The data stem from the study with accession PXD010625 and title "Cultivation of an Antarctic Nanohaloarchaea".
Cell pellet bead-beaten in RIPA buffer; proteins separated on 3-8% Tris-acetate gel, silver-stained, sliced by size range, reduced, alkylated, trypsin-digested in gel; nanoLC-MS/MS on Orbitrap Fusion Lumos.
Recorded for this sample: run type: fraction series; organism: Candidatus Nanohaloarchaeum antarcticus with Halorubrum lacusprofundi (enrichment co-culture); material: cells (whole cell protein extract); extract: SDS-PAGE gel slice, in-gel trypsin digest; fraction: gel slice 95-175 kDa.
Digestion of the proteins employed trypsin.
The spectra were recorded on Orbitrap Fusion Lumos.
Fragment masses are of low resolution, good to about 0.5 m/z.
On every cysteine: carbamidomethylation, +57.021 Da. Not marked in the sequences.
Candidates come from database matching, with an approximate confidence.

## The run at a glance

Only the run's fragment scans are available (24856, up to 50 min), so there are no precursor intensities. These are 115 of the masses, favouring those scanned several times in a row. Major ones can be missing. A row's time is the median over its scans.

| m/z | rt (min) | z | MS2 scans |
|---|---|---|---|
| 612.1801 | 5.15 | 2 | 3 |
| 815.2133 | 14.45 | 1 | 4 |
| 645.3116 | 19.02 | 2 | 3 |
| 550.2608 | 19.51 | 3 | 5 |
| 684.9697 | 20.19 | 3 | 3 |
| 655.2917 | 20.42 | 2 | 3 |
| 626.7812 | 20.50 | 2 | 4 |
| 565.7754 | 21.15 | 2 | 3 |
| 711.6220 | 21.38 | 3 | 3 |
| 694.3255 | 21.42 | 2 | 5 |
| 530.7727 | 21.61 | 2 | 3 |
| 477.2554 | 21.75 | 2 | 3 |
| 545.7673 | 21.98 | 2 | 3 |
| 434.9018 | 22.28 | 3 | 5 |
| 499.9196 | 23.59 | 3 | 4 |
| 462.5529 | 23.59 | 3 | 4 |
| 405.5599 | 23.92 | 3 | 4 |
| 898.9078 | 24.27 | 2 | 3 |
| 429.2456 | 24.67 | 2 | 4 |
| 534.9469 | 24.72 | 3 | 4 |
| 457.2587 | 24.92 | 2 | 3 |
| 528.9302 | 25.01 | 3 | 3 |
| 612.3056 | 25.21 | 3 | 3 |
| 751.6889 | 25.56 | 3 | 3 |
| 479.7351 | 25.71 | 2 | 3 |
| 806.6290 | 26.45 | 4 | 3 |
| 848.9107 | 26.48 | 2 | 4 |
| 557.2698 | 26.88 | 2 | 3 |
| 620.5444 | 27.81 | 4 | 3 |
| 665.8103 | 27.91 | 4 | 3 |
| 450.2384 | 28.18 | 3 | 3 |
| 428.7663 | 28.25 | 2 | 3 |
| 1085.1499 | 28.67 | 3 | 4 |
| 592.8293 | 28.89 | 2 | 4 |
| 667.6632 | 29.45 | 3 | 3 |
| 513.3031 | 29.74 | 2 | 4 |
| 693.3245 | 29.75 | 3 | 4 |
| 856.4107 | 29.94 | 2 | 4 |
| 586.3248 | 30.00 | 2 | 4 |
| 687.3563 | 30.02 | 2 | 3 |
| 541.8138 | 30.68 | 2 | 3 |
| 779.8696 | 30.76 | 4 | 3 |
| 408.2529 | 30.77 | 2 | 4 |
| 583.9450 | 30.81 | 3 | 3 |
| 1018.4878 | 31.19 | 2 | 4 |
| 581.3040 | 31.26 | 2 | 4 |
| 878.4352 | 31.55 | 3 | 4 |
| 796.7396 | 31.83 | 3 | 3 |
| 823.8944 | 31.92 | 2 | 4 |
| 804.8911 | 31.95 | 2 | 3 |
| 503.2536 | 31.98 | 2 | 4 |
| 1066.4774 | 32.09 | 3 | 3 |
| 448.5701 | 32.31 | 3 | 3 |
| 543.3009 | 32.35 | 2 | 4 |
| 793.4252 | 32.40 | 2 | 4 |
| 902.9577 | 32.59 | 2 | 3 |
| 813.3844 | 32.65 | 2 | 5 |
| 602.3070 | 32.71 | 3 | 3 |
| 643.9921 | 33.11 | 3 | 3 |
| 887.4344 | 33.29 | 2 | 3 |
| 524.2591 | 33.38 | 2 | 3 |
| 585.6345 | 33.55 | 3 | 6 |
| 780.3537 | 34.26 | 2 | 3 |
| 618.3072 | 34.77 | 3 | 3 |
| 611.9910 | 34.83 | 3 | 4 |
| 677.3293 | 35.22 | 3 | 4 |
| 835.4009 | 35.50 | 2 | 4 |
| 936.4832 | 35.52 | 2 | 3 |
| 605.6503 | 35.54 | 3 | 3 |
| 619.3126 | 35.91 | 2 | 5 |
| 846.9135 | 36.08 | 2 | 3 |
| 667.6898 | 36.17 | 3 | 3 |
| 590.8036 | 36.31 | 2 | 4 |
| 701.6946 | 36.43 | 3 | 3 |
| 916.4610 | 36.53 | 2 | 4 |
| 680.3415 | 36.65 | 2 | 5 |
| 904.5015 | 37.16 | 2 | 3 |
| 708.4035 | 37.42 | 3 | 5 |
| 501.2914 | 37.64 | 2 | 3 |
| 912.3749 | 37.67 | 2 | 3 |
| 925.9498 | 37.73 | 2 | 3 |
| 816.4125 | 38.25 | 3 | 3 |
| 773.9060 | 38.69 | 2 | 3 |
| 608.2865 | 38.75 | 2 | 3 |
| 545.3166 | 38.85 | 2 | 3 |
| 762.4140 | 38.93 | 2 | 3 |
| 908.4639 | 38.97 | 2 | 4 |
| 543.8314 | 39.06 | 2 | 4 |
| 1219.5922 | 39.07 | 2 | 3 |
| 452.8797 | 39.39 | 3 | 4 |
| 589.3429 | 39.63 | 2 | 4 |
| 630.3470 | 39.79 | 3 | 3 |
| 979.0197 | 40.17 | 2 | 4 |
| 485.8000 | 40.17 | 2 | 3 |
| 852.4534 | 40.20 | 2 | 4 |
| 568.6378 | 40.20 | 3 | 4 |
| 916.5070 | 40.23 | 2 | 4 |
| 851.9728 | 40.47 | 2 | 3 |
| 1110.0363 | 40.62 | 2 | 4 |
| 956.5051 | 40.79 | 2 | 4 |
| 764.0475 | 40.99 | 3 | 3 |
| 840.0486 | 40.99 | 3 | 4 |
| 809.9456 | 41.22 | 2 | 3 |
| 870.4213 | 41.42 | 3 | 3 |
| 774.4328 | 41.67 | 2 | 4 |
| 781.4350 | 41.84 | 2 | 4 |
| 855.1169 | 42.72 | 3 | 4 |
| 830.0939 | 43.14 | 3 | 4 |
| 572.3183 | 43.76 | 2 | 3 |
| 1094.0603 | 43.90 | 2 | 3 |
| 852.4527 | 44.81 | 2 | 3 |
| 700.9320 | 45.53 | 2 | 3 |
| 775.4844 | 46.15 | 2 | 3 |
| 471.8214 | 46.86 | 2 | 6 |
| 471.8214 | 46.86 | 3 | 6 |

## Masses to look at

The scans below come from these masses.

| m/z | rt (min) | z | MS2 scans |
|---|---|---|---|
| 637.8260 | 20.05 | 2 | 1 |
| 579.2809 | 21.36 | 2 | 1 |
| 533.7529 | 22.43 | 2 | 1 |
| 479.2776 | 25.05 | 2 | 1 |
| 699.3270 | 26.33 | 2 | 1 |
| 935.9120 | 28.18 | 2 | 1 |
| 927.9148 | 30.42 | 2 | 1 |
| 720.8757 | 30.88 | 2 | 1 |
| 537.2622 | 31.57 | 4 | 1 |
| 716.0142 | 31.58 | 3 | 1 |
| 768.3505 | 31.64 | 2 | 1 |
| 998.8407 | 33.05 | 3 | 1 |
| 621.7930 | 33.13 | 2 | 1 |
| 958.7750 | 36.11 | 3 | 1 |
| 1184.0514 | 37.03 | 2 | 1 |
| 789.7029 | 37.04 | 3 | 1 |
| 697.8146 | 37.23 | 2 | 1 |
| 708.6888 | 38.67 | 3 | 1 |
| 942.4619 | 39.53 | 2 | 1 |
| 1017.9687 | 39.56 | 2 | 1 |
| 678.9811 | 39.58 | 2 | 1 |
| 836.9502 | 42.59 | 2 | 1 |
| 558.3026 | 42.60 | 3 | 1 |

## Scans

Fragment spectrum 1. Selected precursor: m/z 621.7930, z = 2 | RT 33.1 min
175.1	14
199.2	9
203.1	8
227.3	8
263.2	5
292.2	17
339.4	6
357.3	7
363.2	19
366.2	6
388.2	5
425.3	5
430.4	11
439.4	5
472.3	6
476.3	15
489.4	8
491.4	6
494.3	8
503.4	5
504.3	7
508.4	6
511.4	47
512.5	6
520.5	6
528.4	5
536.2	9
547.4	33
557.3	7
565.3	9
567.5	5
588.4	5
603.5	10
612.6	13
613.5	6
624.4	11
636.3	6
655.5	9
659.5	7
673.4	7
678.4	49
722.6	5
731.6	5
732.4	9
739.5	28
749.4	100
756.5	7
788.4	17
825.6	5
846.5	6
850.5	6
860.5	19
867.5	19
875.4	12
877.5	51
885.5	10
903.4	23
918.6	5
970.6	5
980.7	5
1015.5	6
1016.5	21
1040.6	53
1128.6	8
Peak assignments: 749.4 -> y7+ | 1040.6 -> y9+ | 877.5 -> y8+ | 678.4 -> y6+ | 547.4 -> y5+ | 363.2 -> y3+ | 860.5 -> y8-NH3+ | 476.3 -> y4+ | 175.1 -> y1+ or a2+ | 565.3 -> b5+ | 732.4 -> y7-NH3+ | 203.1 -> b2+ | 494.3 -> b4+ | 366.2 -> b3+ | 439.4 -> y8++
Putative peptide: AMYQAMAIMGR, probability 0.99

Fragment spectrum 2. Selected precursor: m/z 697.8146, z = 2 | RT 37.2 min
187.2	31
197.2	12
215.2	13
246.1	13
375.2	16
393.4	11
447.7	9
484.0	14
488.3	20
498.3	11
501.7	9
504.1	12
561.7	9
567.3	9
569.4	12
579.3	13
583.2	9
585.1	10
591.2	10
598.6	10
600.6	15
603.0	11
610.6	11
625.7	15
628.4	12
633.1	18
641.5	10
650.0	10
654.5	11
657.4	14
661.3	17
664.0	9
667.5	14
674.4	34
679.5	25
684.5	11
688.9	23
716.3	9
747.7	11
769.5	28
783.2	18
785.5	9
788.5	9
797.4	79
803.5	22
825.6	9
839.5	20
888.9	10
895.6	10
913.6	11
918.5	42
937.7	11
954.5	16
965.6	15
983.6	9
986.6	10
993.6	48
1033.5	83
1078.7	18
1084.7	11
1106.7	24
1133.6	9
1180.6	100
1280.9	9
Peak assignments: 1180.6 -> y9+ | 1033.5 -> y8+ | 918.5 -> y7+ | 674.4 -> y5+ | 187.2 -> a2+ | 688.9 -> precursor-H2O++ | 803.5 -> y6+ | 488.3 -> y4+ | 375.2 -> y3+ | 246.1 -> y2+ | 215.2 -> b2+ | 197.2 -> b2-H2O+
Putative peptide: DVFDDEWLEAR, probability 0.99

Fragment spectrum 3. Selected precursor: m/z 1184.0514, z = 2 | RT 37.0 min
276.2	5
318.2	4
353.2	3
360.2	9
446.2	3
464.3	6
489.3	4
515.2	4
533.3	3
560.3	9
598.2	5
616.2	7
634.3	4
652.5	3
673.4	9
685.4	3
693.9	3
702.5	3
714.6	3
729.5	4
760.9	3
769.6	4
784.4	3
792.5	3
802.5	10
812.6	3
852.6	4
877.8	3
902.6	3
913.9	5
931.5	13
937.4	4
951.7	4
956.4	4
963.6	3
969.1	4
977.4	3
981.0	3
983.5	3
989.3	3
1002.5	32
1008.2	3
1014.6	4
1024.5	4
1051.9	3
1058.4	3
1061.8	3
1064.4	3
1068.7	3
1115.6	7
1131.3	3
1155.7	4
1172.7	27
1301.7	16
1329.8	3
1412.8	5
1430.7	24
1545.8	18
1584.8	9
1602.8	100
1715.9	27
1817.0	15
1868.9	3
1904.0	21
Peak assignments: 1602.8 -> y15+ | 1002.5 -> y9+ | 1715.9 -> y16+ | 1172.7 -> y11+ | 1430.7 -> y13+ | 1904.0 -> y18+ | 1545.8 -> y14+ | 1301.7 -> y12+ | 1817.0 -> y17+ | 931.5 -> y8+ | 802.5 -> y7+ | 360.2 -> y3+ | 560.3 -> y5+ | 673.4 -> y6+ | 1584.8 -> y15-H2O+ | 1115.6 -> y10+ | 464.3 -> b4+ | 1412.8 -> y13-H2O+ | 489.3 -> y4+ | 937.4 -> b9+ | 634.3 -> b6-H2O+ | 1155.7 -> y11-NH3+ | 318.2 -> b3-H2O+ | 446.2 -> b4-H2O+ | 784.4 -> y7-H2O+ | 533.3 -> b5-H2O+ | 652.5 -> b6+
Putative peptide: TSFQSTIGDEEGIAEELAEGQR, probability 0.99

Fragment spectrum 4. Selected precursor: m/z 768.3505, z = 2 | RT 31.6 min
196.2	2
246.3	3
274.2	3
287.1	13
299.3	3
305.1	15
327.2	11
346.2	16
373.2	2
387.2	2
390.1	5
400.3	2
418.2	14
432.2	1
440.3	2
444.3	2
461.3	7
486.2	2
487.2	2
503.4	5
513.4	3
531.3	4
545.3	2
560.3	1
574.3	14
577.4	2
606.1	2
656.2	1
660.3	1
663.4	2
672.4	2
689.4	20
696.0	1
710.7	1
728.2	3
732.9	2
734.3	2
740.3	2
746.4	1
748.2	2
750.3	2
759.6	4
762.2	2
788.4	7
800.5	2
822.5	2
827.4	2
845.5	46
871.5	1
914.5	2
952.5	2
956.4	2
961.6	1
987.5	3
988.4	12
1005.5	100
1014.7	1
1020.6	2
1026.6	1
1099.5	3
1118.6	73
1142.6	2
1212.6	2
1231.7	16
Peak assignments: 1005.5 -> y10+ | 1118.6 -> y11+ | 845.5 -> y9+ | 689.4 -> y7+ | 1231.7 -> y12+ | 346.2 -> y4+ | 305.1 -> b3+ | 418.2 -> b4+ | 574.3 -> y6+ | 287.1 -> b3-H2O+ | 988.4 -> y10-NH3+ | 788.4 -> y8+ | 461.3 -> y5+ | 390.1 -> a4+ | 531.3 -> b5+ | 759.6 -> precursor-H2O++ | 987.5 -> y10-H2O+ | 513.4 -> b5-H2O+ | 663.4 -> a6+ | 400.3 -> b4-H2O+ | 748.2 -> b7+
Putative peptide: GSCIICGVDIDGGGR, probability 0.99

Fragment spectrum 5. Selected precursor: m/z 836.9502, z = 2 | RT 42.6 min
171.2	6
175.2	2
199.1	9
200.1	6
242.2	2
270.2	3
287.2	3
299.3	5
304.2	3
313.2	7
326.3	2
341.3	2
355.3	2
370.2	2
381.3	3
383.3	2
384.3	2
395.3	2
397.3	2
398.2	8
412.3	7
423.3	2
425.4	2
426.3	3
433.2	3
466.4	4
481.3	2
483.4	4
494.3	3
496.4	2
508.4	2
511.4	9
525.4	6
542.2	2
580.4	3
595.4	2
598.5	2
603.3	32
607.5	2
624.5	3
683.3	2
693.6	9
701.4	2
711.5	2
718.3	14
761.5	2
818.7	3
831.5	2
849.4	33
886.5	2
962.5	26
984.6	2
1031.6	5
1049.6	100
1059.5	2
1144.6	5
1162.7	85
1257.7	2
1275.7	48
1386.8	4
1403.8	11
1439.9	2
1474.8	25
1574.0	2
Peak assignments: 1049.6 -> y9+ | 1162.7 -> y10+ | 1275.7 -> y11+ | 849.4 -> y7+ | 603.3 -> y5+ | 962.5 -> y8+ | 1474.8 -> y13+ | 718.3 -> y6+ | 1403.8 -> y12+ | 199.1 -> b2+ | 693.6 -> b7-H2O+ or y12-H2O++ | 511.4 -> b5+ | 398.2 -> b4+ | 171.2 -> a2+ | 525.4 -> y9++ | 1144.6 -> y10-H2O+ | 1031.6 -> y9-H2O+ | 1386.8 -> y12-NH3+ | 483.4 -> a5+ | 624.5 -> b6+ | 304.2 -> y2+ | 381.3 -> b4-NH3+ | 433.2 -> y3+ | 494.3 -> b5-NH3+ | 287.2 -> y2-NH3+ | 270.2 -> b3+ | 425.4 -> y7++ | 1257.7 -> y11-H2O+ | 711.5 -> b7+ | 175.2 -> y1+ | 242.2 -> a3+
Putative peptide: VVAQLLSLMDGLEER, probability 0.99

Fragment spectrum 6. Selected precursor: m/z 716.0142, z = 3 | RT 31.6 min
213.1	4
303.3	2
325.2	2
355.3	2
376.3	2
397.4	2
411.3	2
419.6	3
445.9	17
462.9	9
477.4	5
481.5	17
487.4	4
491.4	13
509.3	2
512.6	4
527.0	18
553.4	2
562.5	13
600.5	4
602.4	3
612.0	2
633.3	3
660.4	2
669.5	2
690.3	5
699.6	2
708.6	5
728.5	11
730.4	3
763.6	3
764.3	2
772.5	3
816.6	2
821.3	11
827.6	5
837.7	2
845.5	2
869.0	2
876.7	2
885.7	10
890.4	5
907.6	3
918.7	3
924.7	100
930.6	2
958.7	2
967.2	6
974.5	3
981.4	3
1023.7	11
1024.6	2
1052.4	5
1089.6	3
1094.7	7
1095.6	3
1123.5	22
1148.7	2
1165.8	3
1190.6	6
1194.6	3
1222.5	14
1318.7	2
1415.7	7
Peak assignments: 924.7 -> y8+ | 1123.5 -> b11+ | 527.0 -> b10++ | 1222.5 -> b12+ | 491.4 -> b9++ | 562.5 -> b11++ | 1023.7 -> y9+ | 728.5 -> y6+ | 821.3 -> b8+ | 462.9 -> y8++ | 1094.7 -> y10+ | 1052.4 -> b10+ | 827.6 -> y7+ | 690.3 -> b7+ | 600.5 -> y5+ | 487.4 -> y4+ | 512.6 -> y9++ | 907.6 -> y8-NH3+ | 981.4 -> b9+ | 1165.8 -> y11+ | 633.3 -> b6+ | 1095.6 -> y10+ isotope | 411.3 -> b8++ | 612.0 -> b12++ | 1024.6 -> y9+ isotope | 303.3 -> y2+
Putative peptide: HHADGDGMCAAVPVQIALQR, probability 0.99

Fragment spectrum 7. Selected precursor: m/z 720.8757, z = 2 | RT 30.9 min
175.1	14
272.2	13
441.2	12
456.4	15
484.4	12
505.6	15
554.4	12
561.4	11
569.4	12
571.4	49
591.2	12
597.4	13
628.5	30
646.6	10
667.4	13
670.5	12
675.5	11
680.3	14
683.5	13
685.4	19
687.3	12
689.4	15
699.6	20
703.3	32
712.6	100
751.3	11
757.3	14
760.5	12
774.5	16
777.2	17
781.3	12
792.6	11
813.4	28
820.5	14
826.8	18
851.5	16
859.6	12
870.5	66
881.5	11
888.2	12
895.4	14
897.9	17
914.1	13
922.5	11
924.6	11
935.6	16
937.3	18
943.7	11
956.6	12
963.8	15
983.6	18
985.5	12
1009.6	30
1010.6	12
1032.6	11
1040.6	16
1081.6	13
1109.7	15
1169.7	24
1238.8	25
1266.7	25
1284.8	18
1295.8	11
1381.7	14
Peak assignments: 870.5 -> y8+ | 571.4 -> y5+ | 628.5 -> y6+ | 813.4 -> b7+ | 1266.7 -> b12+ | 1169.7 -> y11+ | 983.6 -> b9+ | 1284.8 -> y12+ | 1040.6 -> b10+ | 1109.7 -> a11+ | 456.4 -> b4+ | 175.1 -> y1+ | 757.3 -> y7+ | 667.4 -> b6-NH3+ | 272.2 -> b2+ | 1081.6 -> y10-NH3+ | 985.5 -> y9+ | 554.4 -> b5-NH3+ or y5-NH3+
Putative peptide: RDALDIEGLGPER, probability 0.99

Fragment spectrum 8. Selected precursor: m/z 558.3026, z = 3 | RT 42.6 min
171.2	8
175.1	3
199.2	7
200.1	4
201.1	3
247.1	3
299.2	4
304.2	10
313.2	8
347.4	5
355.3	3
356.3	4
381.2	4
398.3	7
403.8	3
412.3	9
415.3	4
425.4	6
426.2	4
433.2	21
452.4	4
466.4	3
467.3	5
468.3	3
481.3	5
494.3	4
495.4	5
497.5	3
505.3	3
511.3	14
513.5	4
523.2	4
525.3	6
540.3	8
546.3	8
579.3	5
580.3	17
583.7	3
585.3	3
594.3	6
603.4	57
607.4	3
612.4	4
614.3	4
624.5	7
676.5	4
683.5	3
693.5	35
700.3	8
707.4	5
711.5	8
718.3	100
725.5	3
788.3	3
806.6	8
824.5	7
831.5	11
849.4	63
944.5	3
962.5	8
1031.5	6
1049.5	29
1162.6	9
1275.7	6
Same neutral mass as scan 5, at another charge and at about the same time. Shared peaks include scan 5's y6+, y7+, y7++, y8+, y9+, y9++, y10+ and y11+.
Peak assignments: 718.3 -> y6+ | 849.4 -> y7+ | 603.4 -> y5+ | 693.5 -> b7-H2O+ or y12-H2O++ | 1049.5 -> y9+ | 433.2 -> y3+ | 511.3 -> b5+ | 831.5 -> y7-H2O+ | 304.2 -> y2+ | 1162.6 -> y10+ | 711.5 -> b7+ | 171.2 -> a2+ | 546.3 -> y4+ | 962.5 -> y8+ | 700.3 -> y6-H2O+ | 624.5 -> b6+ | 824.5 -> b8+ | 199.2 -> b2+ | 398.3 -> b4+ | 525.3 -> y9++ | 1275.7 -> y11+ | 1031.5 -> y9-H2O+ | 425.4 -> y7++ | 381.2 -> b4-NH3+ | 415.3 -> y3-H2O+ | 494.3 -> b5-NH3+ | 356.3 -> b7++ | 403.8 -> b8-H2O++ | 585.3 -> y5-H2O+ | 175.1 -> y1+ | 607.4 -> b6-NH3+
Putative peptide: VVAQLLSLMDGLEER, probability 0.99

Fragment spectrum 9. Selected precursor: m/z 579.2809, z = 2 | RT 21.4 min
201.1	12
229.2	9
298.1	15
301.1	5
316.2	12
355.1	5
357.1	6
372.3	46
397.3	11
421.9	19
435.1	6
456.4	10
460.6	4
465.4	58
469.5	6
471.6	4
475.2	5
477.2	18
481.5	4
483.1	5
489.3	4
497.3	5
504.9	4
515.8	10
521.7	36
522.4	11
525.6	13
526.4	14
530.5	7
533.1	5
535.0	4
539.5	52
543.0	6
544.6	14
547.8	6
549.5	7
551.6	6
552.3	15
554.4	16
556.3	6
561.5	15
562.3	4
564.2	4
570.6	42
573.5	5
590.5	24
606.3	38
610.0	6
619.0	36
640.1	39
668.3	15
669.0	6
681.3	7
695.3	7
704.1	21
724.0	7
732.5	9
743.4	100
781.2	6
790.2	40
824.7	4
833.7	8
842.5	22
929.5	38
Peak assignments: 743.4 -> y6+ | 465.4 -> y8++ | 372.3 -> y6++ | 570.6 -> precursor-H2O++ | 929.5 -> y8+ | 606.3 -> y5+ | 521.7 -> y9++ | 842.5 -> y7+ | 421.9 -> y7++ | 477.2 -> y4+ | 298.1 -> b3-H2O+ | 552.3 -> b5+ | 201.1 -> a2+ | 316.2 -> b3+ | 397.3 -> b4-H2O+ | 456.4 -> y8-H2O++ | 229.2 -> b2+ | 681.3 -> b6+
Putative peptide: DLSVHESQSR, probability 0.99

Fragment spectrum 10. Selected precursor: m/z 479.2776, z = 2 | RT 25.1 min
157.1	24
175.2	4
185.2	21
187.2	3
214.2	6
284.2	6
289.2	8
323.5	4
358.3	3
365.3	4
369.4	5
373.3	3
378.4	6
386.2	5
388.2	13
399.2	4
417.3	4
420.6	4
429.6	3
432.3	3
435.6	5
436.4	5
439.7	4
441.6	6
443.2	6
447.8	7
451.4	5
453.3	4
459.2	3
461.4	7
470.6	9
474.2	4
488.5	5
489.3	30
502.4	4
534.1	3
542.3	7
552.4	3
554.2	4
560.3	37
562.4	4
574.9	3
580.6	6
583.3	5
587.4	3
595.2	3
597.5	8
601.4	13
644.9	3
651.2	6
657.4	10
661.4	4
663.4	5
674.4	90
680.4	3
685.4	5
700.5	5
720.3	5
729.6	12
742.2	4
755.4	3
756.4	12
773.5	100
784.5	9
Peak assignments: 773.5 -> y8+ | 674.4 -> y7+ | 560.3 -> y6+ | 489.3 -> y5+ | 157.1 -> a2+ or y1-H2O+ | 185.2 -> b2+ | 388.2 -> y4+ | 756.4 -> y8-NH3+ | 657.4 -> y7-NH3+ | 470.6 -> precursor-H2O++ | 289.2 -> y3+ | 214.2 -> y2-H2O+ | 284.2 -> b3+ | 451.4 -> b5-H2O+ | 175.2 -> y1+ | 552.4 -> b6-H2O+
Putative peptide: AIVNATVGGR, probability 0.99

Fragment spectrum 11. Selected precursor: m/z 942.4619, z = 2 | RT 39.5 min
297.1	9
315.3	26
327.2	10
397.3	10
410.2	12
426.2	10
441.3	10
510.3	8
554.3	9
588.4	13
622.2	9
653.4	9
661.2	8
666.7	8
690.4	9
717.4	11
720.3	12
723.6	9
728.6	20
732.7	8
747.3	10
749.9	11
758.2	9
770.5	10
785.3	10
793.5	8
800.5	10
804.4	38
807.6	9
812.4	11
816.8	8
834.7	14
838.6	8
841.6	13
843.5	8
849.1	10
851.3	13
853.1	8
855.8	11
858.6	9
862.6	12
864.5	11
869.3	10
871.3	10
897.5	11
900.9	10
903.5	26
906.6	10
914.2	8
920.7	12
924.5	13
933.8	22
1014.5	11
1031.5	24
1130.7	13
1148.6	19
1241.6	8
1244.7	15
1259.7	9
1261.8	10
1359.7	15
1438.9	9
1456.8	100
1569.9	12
Peak assignments: 1456.8 -> y12+ | 804.4 -> y6+ | 315.3 -> b3+ | 903.5 -> y7+ | 1031.5 -> y8+ | 933.8 -> precursor-H2O++ | 1359.7 -> y11+ | 1244.7 -> y10+ | 1130.7 -> y9+ | 588.4 -> y4+ | 1569.9 -> y13+ | 410.2 -> b4-H2O+ | 717.4 -> y5+ | 1014.5 -> y8-NH3+ | 441.3 -> y3+ | 297.1 -> b3-H2O+
Putative peptide: Q[Deamidated]GQLPDNVQVSEFFFK, probability 0.85; anything else, probability 0.15

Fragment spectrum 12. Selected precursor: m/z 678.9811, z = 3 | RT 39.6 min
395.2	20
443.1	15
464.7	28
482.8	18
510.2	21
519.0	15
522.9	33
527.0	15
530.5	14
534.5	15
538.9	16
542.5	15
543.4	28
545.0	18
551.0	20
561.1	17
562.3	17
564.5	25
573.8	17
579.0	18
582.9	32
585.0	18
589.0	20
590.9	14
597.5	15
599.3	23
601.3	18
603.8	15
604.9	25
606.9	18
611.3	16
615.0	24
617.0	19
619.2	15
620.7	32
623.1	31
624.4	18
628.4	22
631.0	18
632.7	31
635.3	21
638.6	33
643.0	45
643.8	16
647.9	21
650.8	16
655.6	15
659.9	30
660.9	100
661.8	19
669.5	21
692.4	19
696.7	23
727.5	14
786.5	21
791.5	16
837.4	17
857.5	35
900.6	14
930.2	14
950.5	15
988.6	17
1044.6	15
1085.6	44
Peak assignments: 1085.6 -> y9+ | 857.5 -> y7+ | 623.1 -> y5+ | 543.4 -> y9++ | 786.5 -> y6+ | 510.2 -> y4+ | 395.2 -> y3+ | 837.4 -> b7+ | 950.5 -> b8+ | 619.2 -> b5-H2O+
Putative peptide: MLYDNAELPMAYLDGYR, probability 0.99

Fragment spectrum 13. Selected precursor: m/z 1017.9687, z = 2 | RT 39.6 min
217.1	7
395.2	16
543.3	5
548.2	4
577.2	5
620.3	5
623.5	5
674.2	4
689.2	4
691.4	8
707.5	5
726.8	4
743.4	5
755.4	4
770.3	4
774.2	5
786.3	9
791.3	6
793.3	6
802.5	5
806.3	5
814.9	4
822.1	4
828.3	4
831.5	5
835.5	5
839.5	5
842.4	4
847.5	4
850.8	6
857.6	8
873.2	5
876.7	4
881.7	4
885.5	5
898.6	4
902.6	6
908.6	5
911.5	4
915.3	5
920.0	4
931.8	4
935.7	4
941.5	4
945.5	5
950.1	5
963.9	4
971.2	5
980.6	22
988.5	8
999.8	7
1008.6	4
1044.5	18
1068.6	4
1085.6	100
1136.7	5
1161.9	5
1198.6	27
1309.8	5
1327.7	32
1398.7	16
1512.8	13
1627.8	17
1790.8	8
The same neutral mass as scan 12, at another charge and at about the same time. Recurring here: that scan's y3+, y5+, y6+, y7+, y9+ and y9++.
Peak assignments: 1085.6 -> y9+ | 1327.7 -> y11+ | 1198.6 -> y10+ | 1627.8 -> y14+ | 395.2 -> y3+ | 1398.7 -> y12+ | 1512.8 -> y13+ | 786.3 -> y6+ | 857.6 -> y7+ | 691.4 -> b6-NH3+ | 988.5 -> y8+ | 1790.8 -> y15+ | 217.1 -> a2+ | 620.3 -> b5-NH3+ | 839.5 -> y7-H2O+ | 543.3 -> y9++ | 623.5 -> y5+ | 1309.8 -> y11-H2O+ | 1068.6 -> y9-NH3+
Putative peptide: MLYDNAELPMAYLDGYR, probability 0.99

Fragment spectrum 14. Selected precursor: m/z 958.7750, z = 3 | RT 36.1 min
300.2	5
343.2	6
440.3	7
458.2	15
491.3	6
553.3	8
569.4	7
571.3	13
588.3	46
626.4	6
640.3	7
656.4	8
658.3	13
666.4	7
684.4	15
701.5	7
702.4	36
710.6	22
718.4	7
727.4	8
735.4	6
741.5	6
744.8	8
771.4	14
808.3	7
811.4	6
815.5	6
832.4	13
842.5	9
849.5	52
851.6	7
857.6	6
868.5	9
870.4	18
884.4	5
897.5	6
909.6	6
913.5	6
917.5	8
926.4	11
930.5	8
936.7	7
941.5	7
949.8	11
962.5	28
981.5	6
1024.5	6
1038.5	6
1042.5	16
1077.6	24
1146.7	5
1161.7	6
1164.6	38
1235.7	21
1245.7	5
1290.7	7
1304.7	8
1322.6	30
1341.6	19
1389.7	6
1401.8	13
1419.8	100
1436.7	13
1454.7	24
Peak assignments: 1419.8 -> y14+ | 849.5 -> y8+ | 588.3 -> y6+ | 1164.6 -> y11+ | 702.4 -> y7+ | 1322.6 -> y13+ | 962.5 -> y9+ | 1454.7 -> b15+ | 1077.6 -> y10+ | 710.6 -> y14++ | 1235.7 -> y12+ | 1341.6 -> b14+ | 870.4 -> b9+ | 1042.5 -> b11+ | 684.4 -> b7+ | 1401.8 -> y28++ | 1436.7 -> b15-H2O+ | 832.4 -> y8-NH3+ | 571.3 -> b6+ | 842.5 -> a9+ | 553.3 -> b6-H2O+ | 656.4 -> a7+ | 1304.7 -> y13-H2O+ | 666.4 -> b7-H2O+ | 701.5 -> y14-H2O++ | 815.5 -> y16-H2O++ | 1024.5 -> b11-H2O+ | 491.3 -> y5+ | 741.5 -> b8+
Putative peptide: ADETGPIGEGDPSDIPSASDLFNPGTSAR via the M+1 peak, probability 0.99

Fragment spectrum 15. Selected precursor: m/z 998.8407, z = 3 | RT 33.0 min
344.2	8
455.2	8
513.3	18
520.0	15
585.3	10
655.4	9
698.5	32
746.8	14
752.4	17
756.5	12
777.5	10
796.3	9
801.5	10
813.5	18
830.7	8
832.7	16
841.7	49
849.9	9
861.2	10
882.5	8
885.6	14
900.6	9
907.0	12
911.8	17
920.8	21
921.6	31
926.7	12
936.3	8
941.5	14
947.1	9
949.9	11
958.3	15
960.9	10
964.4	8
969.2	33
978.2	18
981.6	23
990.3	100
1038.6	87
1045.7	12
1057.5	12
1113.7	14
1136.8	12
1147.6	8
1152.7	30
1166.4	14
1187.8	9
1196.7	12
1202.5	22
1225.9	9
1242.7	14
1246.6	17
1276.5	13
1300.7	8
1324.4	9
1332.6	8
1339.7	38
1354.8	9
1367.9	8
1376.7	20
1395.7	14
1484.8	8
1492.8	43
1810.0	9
Peak assignments: 1038.6 -> y9+ | 1492.8 -> y13+ | 698.5 -> y6+ | 1152.7 -> y10+ | 813.5 -> y7+ | 513.3 -> y4+ | 1246.6 -> y23++ | 520.0 -> y9++ | 1395.7 -> y12+ | 941.5 -> y8+ or b10-NH3+ | 1196.7 -> y22++ | 585.3 -> b6-H2O+ | 1187.8 -> y22-H2O++ | 1810.0 -> y16+ | 1300.7 -> b13+ | 1147.6 -> y21++
Putative peptide: TGTPFVVAANKVDTTPGWNPQDGQPIQR, probability 0.99

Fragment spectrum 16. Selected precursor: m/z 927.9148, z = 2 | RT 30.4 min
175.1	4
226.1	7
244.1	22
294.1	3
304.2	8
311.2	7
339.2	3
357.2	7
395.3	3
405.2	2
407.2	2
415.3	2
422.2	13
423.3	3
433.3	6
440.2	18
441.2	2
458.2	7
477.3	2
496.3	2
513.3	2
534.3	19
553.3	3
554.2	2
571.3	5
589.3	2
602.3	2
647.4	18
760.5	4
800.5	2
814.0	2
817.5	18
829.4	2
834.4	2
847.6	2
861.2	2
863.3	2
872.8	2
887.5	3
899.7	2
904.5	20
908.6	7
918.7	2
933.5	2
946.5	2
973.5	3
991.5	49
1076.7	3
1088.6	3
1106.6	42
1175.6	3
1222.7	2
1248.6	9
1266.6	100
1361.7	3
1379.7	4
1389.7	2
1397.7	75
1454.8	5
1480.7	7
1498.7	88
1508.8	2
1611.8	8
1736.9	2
Peak assignments: 1266.6 -> y11+ | 1498.7 -> y13+ | 1397.7 -> y12+ | 991.5 -> y9+ | 1106.6 -> y10+ | 244.1 -> b2+ | 904.5 -> y8+ | 534.3 -> y4+ | 647.4 -> y5+ | 817.5 -> y7+ | 440.2 -> b4-H2O+ | 1248.6 -> y11-H2O+ | 304.2 -> y2+ | 1611.8 -> y14+ | 1480.7 -> y13-H2O+ | 226.1 -> b2-H2O+ | 357.2 -> b3+ | 458.2 -> b4+ | 433.3 -> y3+ | 571.3 -> b5-H2O+ | 1379.7 -> y12-H2O+ | 175.1 -> y1+ | 760.5 -> y6+ | 1088.6 -> y10-H2O+ | 339.2 -> b3-H2O+ | 973.5 -> y9-H2O+ | 887.5 -> y8-NH3+ | 496.3 -> y9++ | 589.3 -> b5+ | 800.5 -> y7-NH3+ | 415.3 -> y3-H2O+
Putative peptide: ENITMCDSSGIITEER, probability 0.99

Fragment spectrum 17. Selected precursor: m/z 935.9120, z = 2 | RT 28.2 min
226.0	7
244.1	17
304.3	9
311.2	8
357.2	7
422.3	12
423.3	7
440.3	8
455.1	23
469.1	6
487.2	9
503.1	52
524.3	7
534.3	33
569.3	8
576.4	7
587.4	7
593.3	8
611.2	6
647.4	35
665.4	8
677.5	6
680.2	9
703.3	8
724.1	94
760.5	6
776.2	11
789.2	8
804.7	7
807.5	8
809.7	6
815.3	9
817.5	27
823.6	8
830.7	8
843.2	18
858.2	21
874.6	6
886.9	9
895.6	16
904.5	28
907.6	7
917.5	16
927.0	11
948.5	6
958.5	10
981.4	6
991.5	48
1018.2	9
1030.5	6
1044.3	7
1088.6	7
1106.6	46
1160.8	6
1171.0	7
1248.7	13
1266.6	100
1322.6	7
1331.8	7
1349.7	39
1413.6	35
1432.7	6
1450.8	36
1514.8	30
Compared with scan 16, the neutral mass is about 15.99 Da heavier. Recurring here: scan 16's y4+, y5+, y6+, y7+, y8+, y9+, y10+ and y11+. Shifted by that mass: scan 16's y12+ to 1413.6, y13+ to 1514.8.
Peak assignments: 1266.6 -> y11+ | 991.5 -> y9+ | 1106.6 -> y10+ | 647.4 -> y5+ | 1413.6 -> y12+ | 534.3 -> y4+ | 1514.8 -> y13+ | 904.5 -> y8+ | 817.5 -> y7+ | 244.1 -> b2+ | 927.0 -> precursor-H2O++ | 304.3 -> y2+ | 440.3 -> b4-H2O+ | 226.0 -> b2-H2O+ | 587.4 -> b5-H2O+ | 357.2 -> b3+ | 1088.6 -> y10-H2O+ | 760.5 -> y6+
Putative peptide: ENITM[Oxidation]CDSSGIITEER, probability 0.99

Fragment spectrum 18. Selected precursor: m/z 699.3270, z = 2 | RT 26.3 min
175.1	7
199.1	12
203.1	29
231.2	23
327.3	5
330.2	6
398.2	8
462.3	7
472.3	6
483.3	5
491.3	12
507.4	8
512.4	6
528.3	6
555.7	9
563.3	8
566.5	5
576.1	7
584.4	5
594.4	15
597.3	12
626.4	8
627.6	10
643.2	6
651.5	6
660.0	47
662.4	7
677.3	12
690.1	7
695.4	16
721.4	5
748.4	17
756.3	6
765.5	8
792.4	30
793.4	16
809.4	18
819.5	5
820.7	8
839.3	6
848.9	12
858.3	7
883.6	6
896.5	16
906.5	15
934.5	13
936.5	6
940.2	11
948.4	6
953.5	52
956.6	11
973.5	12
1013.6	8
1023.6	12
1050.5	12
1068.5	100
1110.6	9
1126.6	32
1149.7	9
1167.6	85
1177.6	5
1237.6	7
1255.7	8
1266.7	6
Peak assignments: 1068.5 -> y10+ | 1167.6 -> y11+ | 953.5 -> y9+ | 792.4 -> y7-NH3+ | 203.1 -> a2+ | 231.2 -> b2+ | 809.4 -> y7+ | 793.4 -> y7-NH3+ isotope | 896.5 -> y8+ | 695.4 -> y6+ | 594.4 -> y5+ | 677.3 -> y6-H2O+ | 1050.5 -> y10-H2O+ | 507.4 -> y4+ | 175.1 -> y1+ | 1266.7 -> y12+ | 948.4 -> b10+ | 330.2 -> b3+ | 936.5 -> y9-NH3+ | 584.4 -> y11++
Putative peptide: MVVDGSNTSGFQR, probability 0.99

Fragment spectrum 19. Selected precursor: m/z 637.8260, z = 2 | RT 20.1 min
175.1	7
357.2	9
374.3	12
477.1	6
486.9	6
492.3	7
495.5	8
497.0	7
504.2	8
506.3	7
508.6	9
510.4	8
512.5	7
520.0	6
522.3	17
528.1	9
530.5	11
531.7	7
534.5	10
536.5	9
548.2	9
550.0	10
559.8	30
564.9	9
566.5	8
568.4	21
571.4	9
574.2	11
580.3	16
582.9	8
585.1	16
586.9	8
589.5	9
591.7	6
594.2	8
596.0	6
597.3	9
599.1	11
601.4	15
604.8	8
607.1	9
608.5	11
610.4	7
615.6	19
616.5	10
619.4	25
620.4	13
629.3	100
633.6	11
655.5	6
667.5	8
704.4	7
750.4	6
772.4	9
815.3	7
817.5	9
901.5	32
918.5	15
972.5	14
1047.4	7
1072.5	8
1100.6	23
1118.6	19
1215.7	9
Peak assignments: 629.3 -> precursor-H2O++ | 901.5 -> b9+ | 559.8 -> y11++ | 1100.6 -> b11+ | 1118.6 -> y11+ | 918.5 -> y9+ | 972.5 -> b10+ | 374.3 -> y3+ | 571.4 -> b5+ | 817.5 -> y8+ | 357.2 -> b3+ | 772.4 -> b8+ | 1047.4 -> y10+ | 175.1 -> y1+ | 704.4 -> y7+ | 486.9 -> b10++
Putative peptide: RAETLSGGEAQR, probability 0.99

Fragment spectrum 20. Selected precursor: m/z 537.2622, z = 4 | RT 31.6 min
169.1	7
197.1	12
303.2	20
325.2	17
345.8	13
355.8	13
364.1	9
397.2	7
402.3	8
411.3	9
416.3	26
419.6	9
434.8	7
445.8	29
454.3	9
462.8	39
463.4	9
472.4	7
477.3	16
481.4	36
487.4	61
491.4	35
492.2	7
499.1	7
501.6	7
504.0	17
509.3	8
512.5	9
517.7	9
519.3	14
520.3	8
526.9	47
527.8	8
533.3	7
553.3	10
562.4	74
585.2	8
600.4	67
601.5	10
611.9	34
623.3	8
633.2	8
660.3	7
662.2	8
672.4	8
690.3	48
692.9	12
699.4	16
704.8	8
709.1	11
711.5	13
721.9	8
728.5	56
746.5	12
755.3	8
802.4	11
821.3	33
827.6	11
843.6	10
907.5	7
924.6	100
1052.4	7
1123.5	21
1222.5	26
Same neutral mass as scan 6, in a different charge state and at about the same time. Shared peaks include that scan's y2+, y4+, y5+, y6+, y7+, y8+, y8++ and y9++.
Peak assignments: 924.6 -> y8+ | 562.4 -> b11++ | 600.4 -> y5+ | 487.4 -> y4+ | 728.5 -> y6+ | 690.3 -> b7+ | 526.9 -> b10++ | 462.8 -> y8++ | 491.4 -> b9++ | 611.9 -> b12++ | 821.3 -> b8+ | 416.3 -> y3+ | 1222.5 -> b12+ | 1123.5 -> b11+ | 303.2 -> y2+ | 345.8 -> b7++ | 711.5 -> y6-NH3+ | 827.6 -> y7+ | 553.3 -> b11-H2O++ | 843.6 -> y16++ | 601.5 -> y5+ isotope | 411.3 -> b8++ | 512.5 -> y9++ | 633.2 -> b6+ | 672.4 -> b7-H2O+ | 660.3 -> b13++ | 907.5 -> y8-NH3+ | 1052.4 -> b10+
Putative peptide: HHADGDGMCAAVPVQIALQR, probability 0.99

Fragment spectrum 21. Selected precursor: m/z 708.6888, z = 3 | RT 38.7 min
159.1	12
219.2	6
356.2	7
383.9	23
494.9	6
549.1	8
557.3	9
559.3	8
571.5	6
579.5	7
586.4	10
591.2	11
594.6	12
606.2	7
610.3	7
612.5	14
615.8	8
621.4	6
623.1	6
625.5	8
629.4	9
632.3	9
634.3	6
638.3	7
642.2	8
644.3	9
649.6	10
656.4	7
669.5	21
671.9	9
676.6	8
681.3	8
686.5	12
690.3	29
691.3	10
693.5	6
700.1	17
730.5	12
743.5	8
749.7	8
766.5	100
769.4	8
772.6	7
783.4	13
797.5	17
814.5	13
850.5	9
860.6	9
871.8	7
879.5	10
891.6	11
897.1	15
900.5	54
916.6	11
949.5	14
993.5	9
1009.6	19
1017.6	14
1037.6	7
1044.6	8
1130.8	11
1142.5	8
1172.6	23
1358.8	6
Peak assignments: 766.5 -> y7+ | 1172.6 -> b12+ | 383.9 -> y7++ | 669.5 -> y6+ | 1009.6 -> y9+ | 612.5 -> y5+ | 783.4 -> y15++ | 159.1 -> imm. W | 686.5 -> y13++ | 879.5 -> b9-H2O+ | 1044.6 -> b10+ | 559.3 -> b5+ | 638.3 -> b6-H2O+ | 656.4 -> b6+ | 1358.8 -> b13+
Putative peptide: LQSDDPPGSFAGWPGPNLLR, probability 0.99

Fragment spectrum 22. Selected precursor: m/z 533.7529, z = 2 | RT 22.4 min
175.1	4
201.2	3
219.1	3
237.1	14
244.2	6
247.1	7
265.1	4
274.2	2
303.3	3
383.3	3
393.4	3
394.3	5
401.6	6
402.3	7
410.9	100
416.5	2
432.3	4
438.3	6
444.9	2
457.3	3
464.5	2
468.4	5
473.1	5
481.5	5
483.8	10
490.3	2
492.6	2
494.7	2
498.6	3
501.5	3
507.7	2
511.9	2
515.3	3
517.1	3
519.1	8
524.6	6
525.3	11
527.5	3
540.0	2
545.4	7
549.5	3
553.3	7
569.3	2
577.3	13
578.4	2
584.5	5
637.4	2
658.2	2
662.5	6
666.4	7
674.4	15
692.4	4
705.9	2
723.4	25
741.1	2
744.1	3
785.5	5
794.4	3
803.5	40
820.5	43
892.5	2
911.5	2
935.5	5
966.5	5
Peak assignments: 410.9 -> y8++ | 820.5 -> y8+ | 803.5 -> y8-NH3+ | 723.4 -> y7+ | 247.1 -> b2+ | 553.3 -> y5+ | 666.4 -> y6+ | 244.2 -> y2+ | 438.3 -> y4+ | 935.5 -> y9+ | 219.1 -> a2+ | 383.3 -> b4-H2O+
Putative peptide: MDPGLDGHPK, probability 0.99

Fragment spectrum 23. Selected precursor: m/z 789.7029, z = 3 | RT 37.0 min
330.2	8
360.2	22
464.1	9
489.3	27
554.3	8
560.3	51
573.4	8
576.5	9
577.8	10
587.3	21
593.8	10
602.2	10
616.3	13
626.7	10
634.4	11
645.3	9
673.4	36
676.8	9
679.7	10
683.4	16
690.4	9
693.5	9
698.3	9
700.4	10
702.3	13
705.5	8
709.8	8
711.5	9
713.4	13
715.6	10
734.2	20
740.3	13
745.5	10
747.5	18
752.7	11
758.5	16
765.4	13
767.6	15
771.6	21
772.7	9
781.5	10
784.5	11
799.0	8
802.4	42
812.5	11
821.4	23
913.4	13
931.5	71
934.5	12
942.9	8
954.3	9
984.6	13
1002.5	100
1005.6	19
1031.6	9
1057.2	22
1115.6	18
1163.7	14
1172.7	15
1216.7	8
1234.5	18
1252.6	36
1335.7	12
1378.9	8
Same neutral mass as scan 3, at another charge and at about the same time. The peaks in common include scan 3's y4+, y5+, y6+, y7+, y8+, y9+, y10+ and y11+.
Peak assignments: 1002.5 -> y9+ | 931.5 -> y8+ | 560.3 -> y5+ | 802.4 -> y7+ | 673.4 -> y6+ | 1252.6 -> b12+ | 489.3 -> y4+ | 360.2 -> y3+ | 747.5 -> b7-H2O+ | 1234.5 -> b12-H2O+ | 1115.6 -> y10+ | 683.4 -> b13++ | 1172.7 -> y11+ | 765.4 -> b7+ | 984.6 -> y9-H2O+ | 634.4 -> b6-H2O+ | 626.7 -> b12++ | 709.8 -> b14-H2O++
Putative peptide: TSFQSTIGDEEGIAEELAEGQR, probability 0.99

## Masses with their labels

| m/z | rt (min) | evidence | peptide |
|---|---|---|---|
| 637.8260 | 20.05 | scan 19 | RAETLSGGEAQR |
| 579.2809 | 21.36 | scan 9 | DLSVHESQSR |
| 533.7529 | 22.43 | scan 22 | MDPGLDGHPK |
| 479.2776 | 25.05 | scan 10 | AIVNATVGGR |
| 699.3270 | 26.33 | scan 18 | MVVDGSNTSGFQR |
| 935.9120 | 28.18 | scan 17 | ENITM[Oxidation]CDSSGIITEER |
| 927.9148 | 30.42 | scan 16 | ENITMCDSSGIITEER |
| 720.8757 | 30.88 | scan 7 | RDALDIEGLGPER |
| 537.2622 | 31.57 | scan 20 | HHADGDGMCAAVPVQIALQR |
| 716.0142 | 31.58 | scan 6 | HHADGDGMCAAVPVQIALQR |
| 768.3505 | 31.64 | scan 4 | GSCIICGVDIDGGGR |
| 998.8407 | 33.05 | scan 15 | TGTPFVVAANKVDTTPGWNPQDGQPIQR |
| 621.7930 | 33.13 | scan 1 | AMYQAMAIMGR |
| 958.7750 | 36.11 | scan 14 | ADETGPIGEGDPSDIPSASDLFNPGTSAR via the M+1 peak |
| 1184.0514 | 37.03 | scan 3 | TSFQSTIGDEEGIAEELAEGQR |
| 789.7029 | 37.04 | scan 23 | TSFQSTIGDEEGIAEELAEGQR |
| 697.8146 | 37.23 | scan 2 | DVFDDEWLEAR |
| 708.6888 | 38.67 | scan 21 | LQSDDPPGSFAGWPGPNLLR |
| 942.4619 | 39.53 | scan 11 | Q[Deamidated]GQLPDNVQVSEFFFK |
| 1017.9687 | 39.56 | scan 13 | MLYDNAELPMAYLDGYR |
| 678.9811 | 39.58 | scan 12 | MLYDNAELPMAYLDGYR |
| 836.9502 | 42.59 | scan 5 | VVAQLLSLMDGLEER |
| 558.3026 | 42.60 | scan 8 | VVAQLLSLMDGLEER |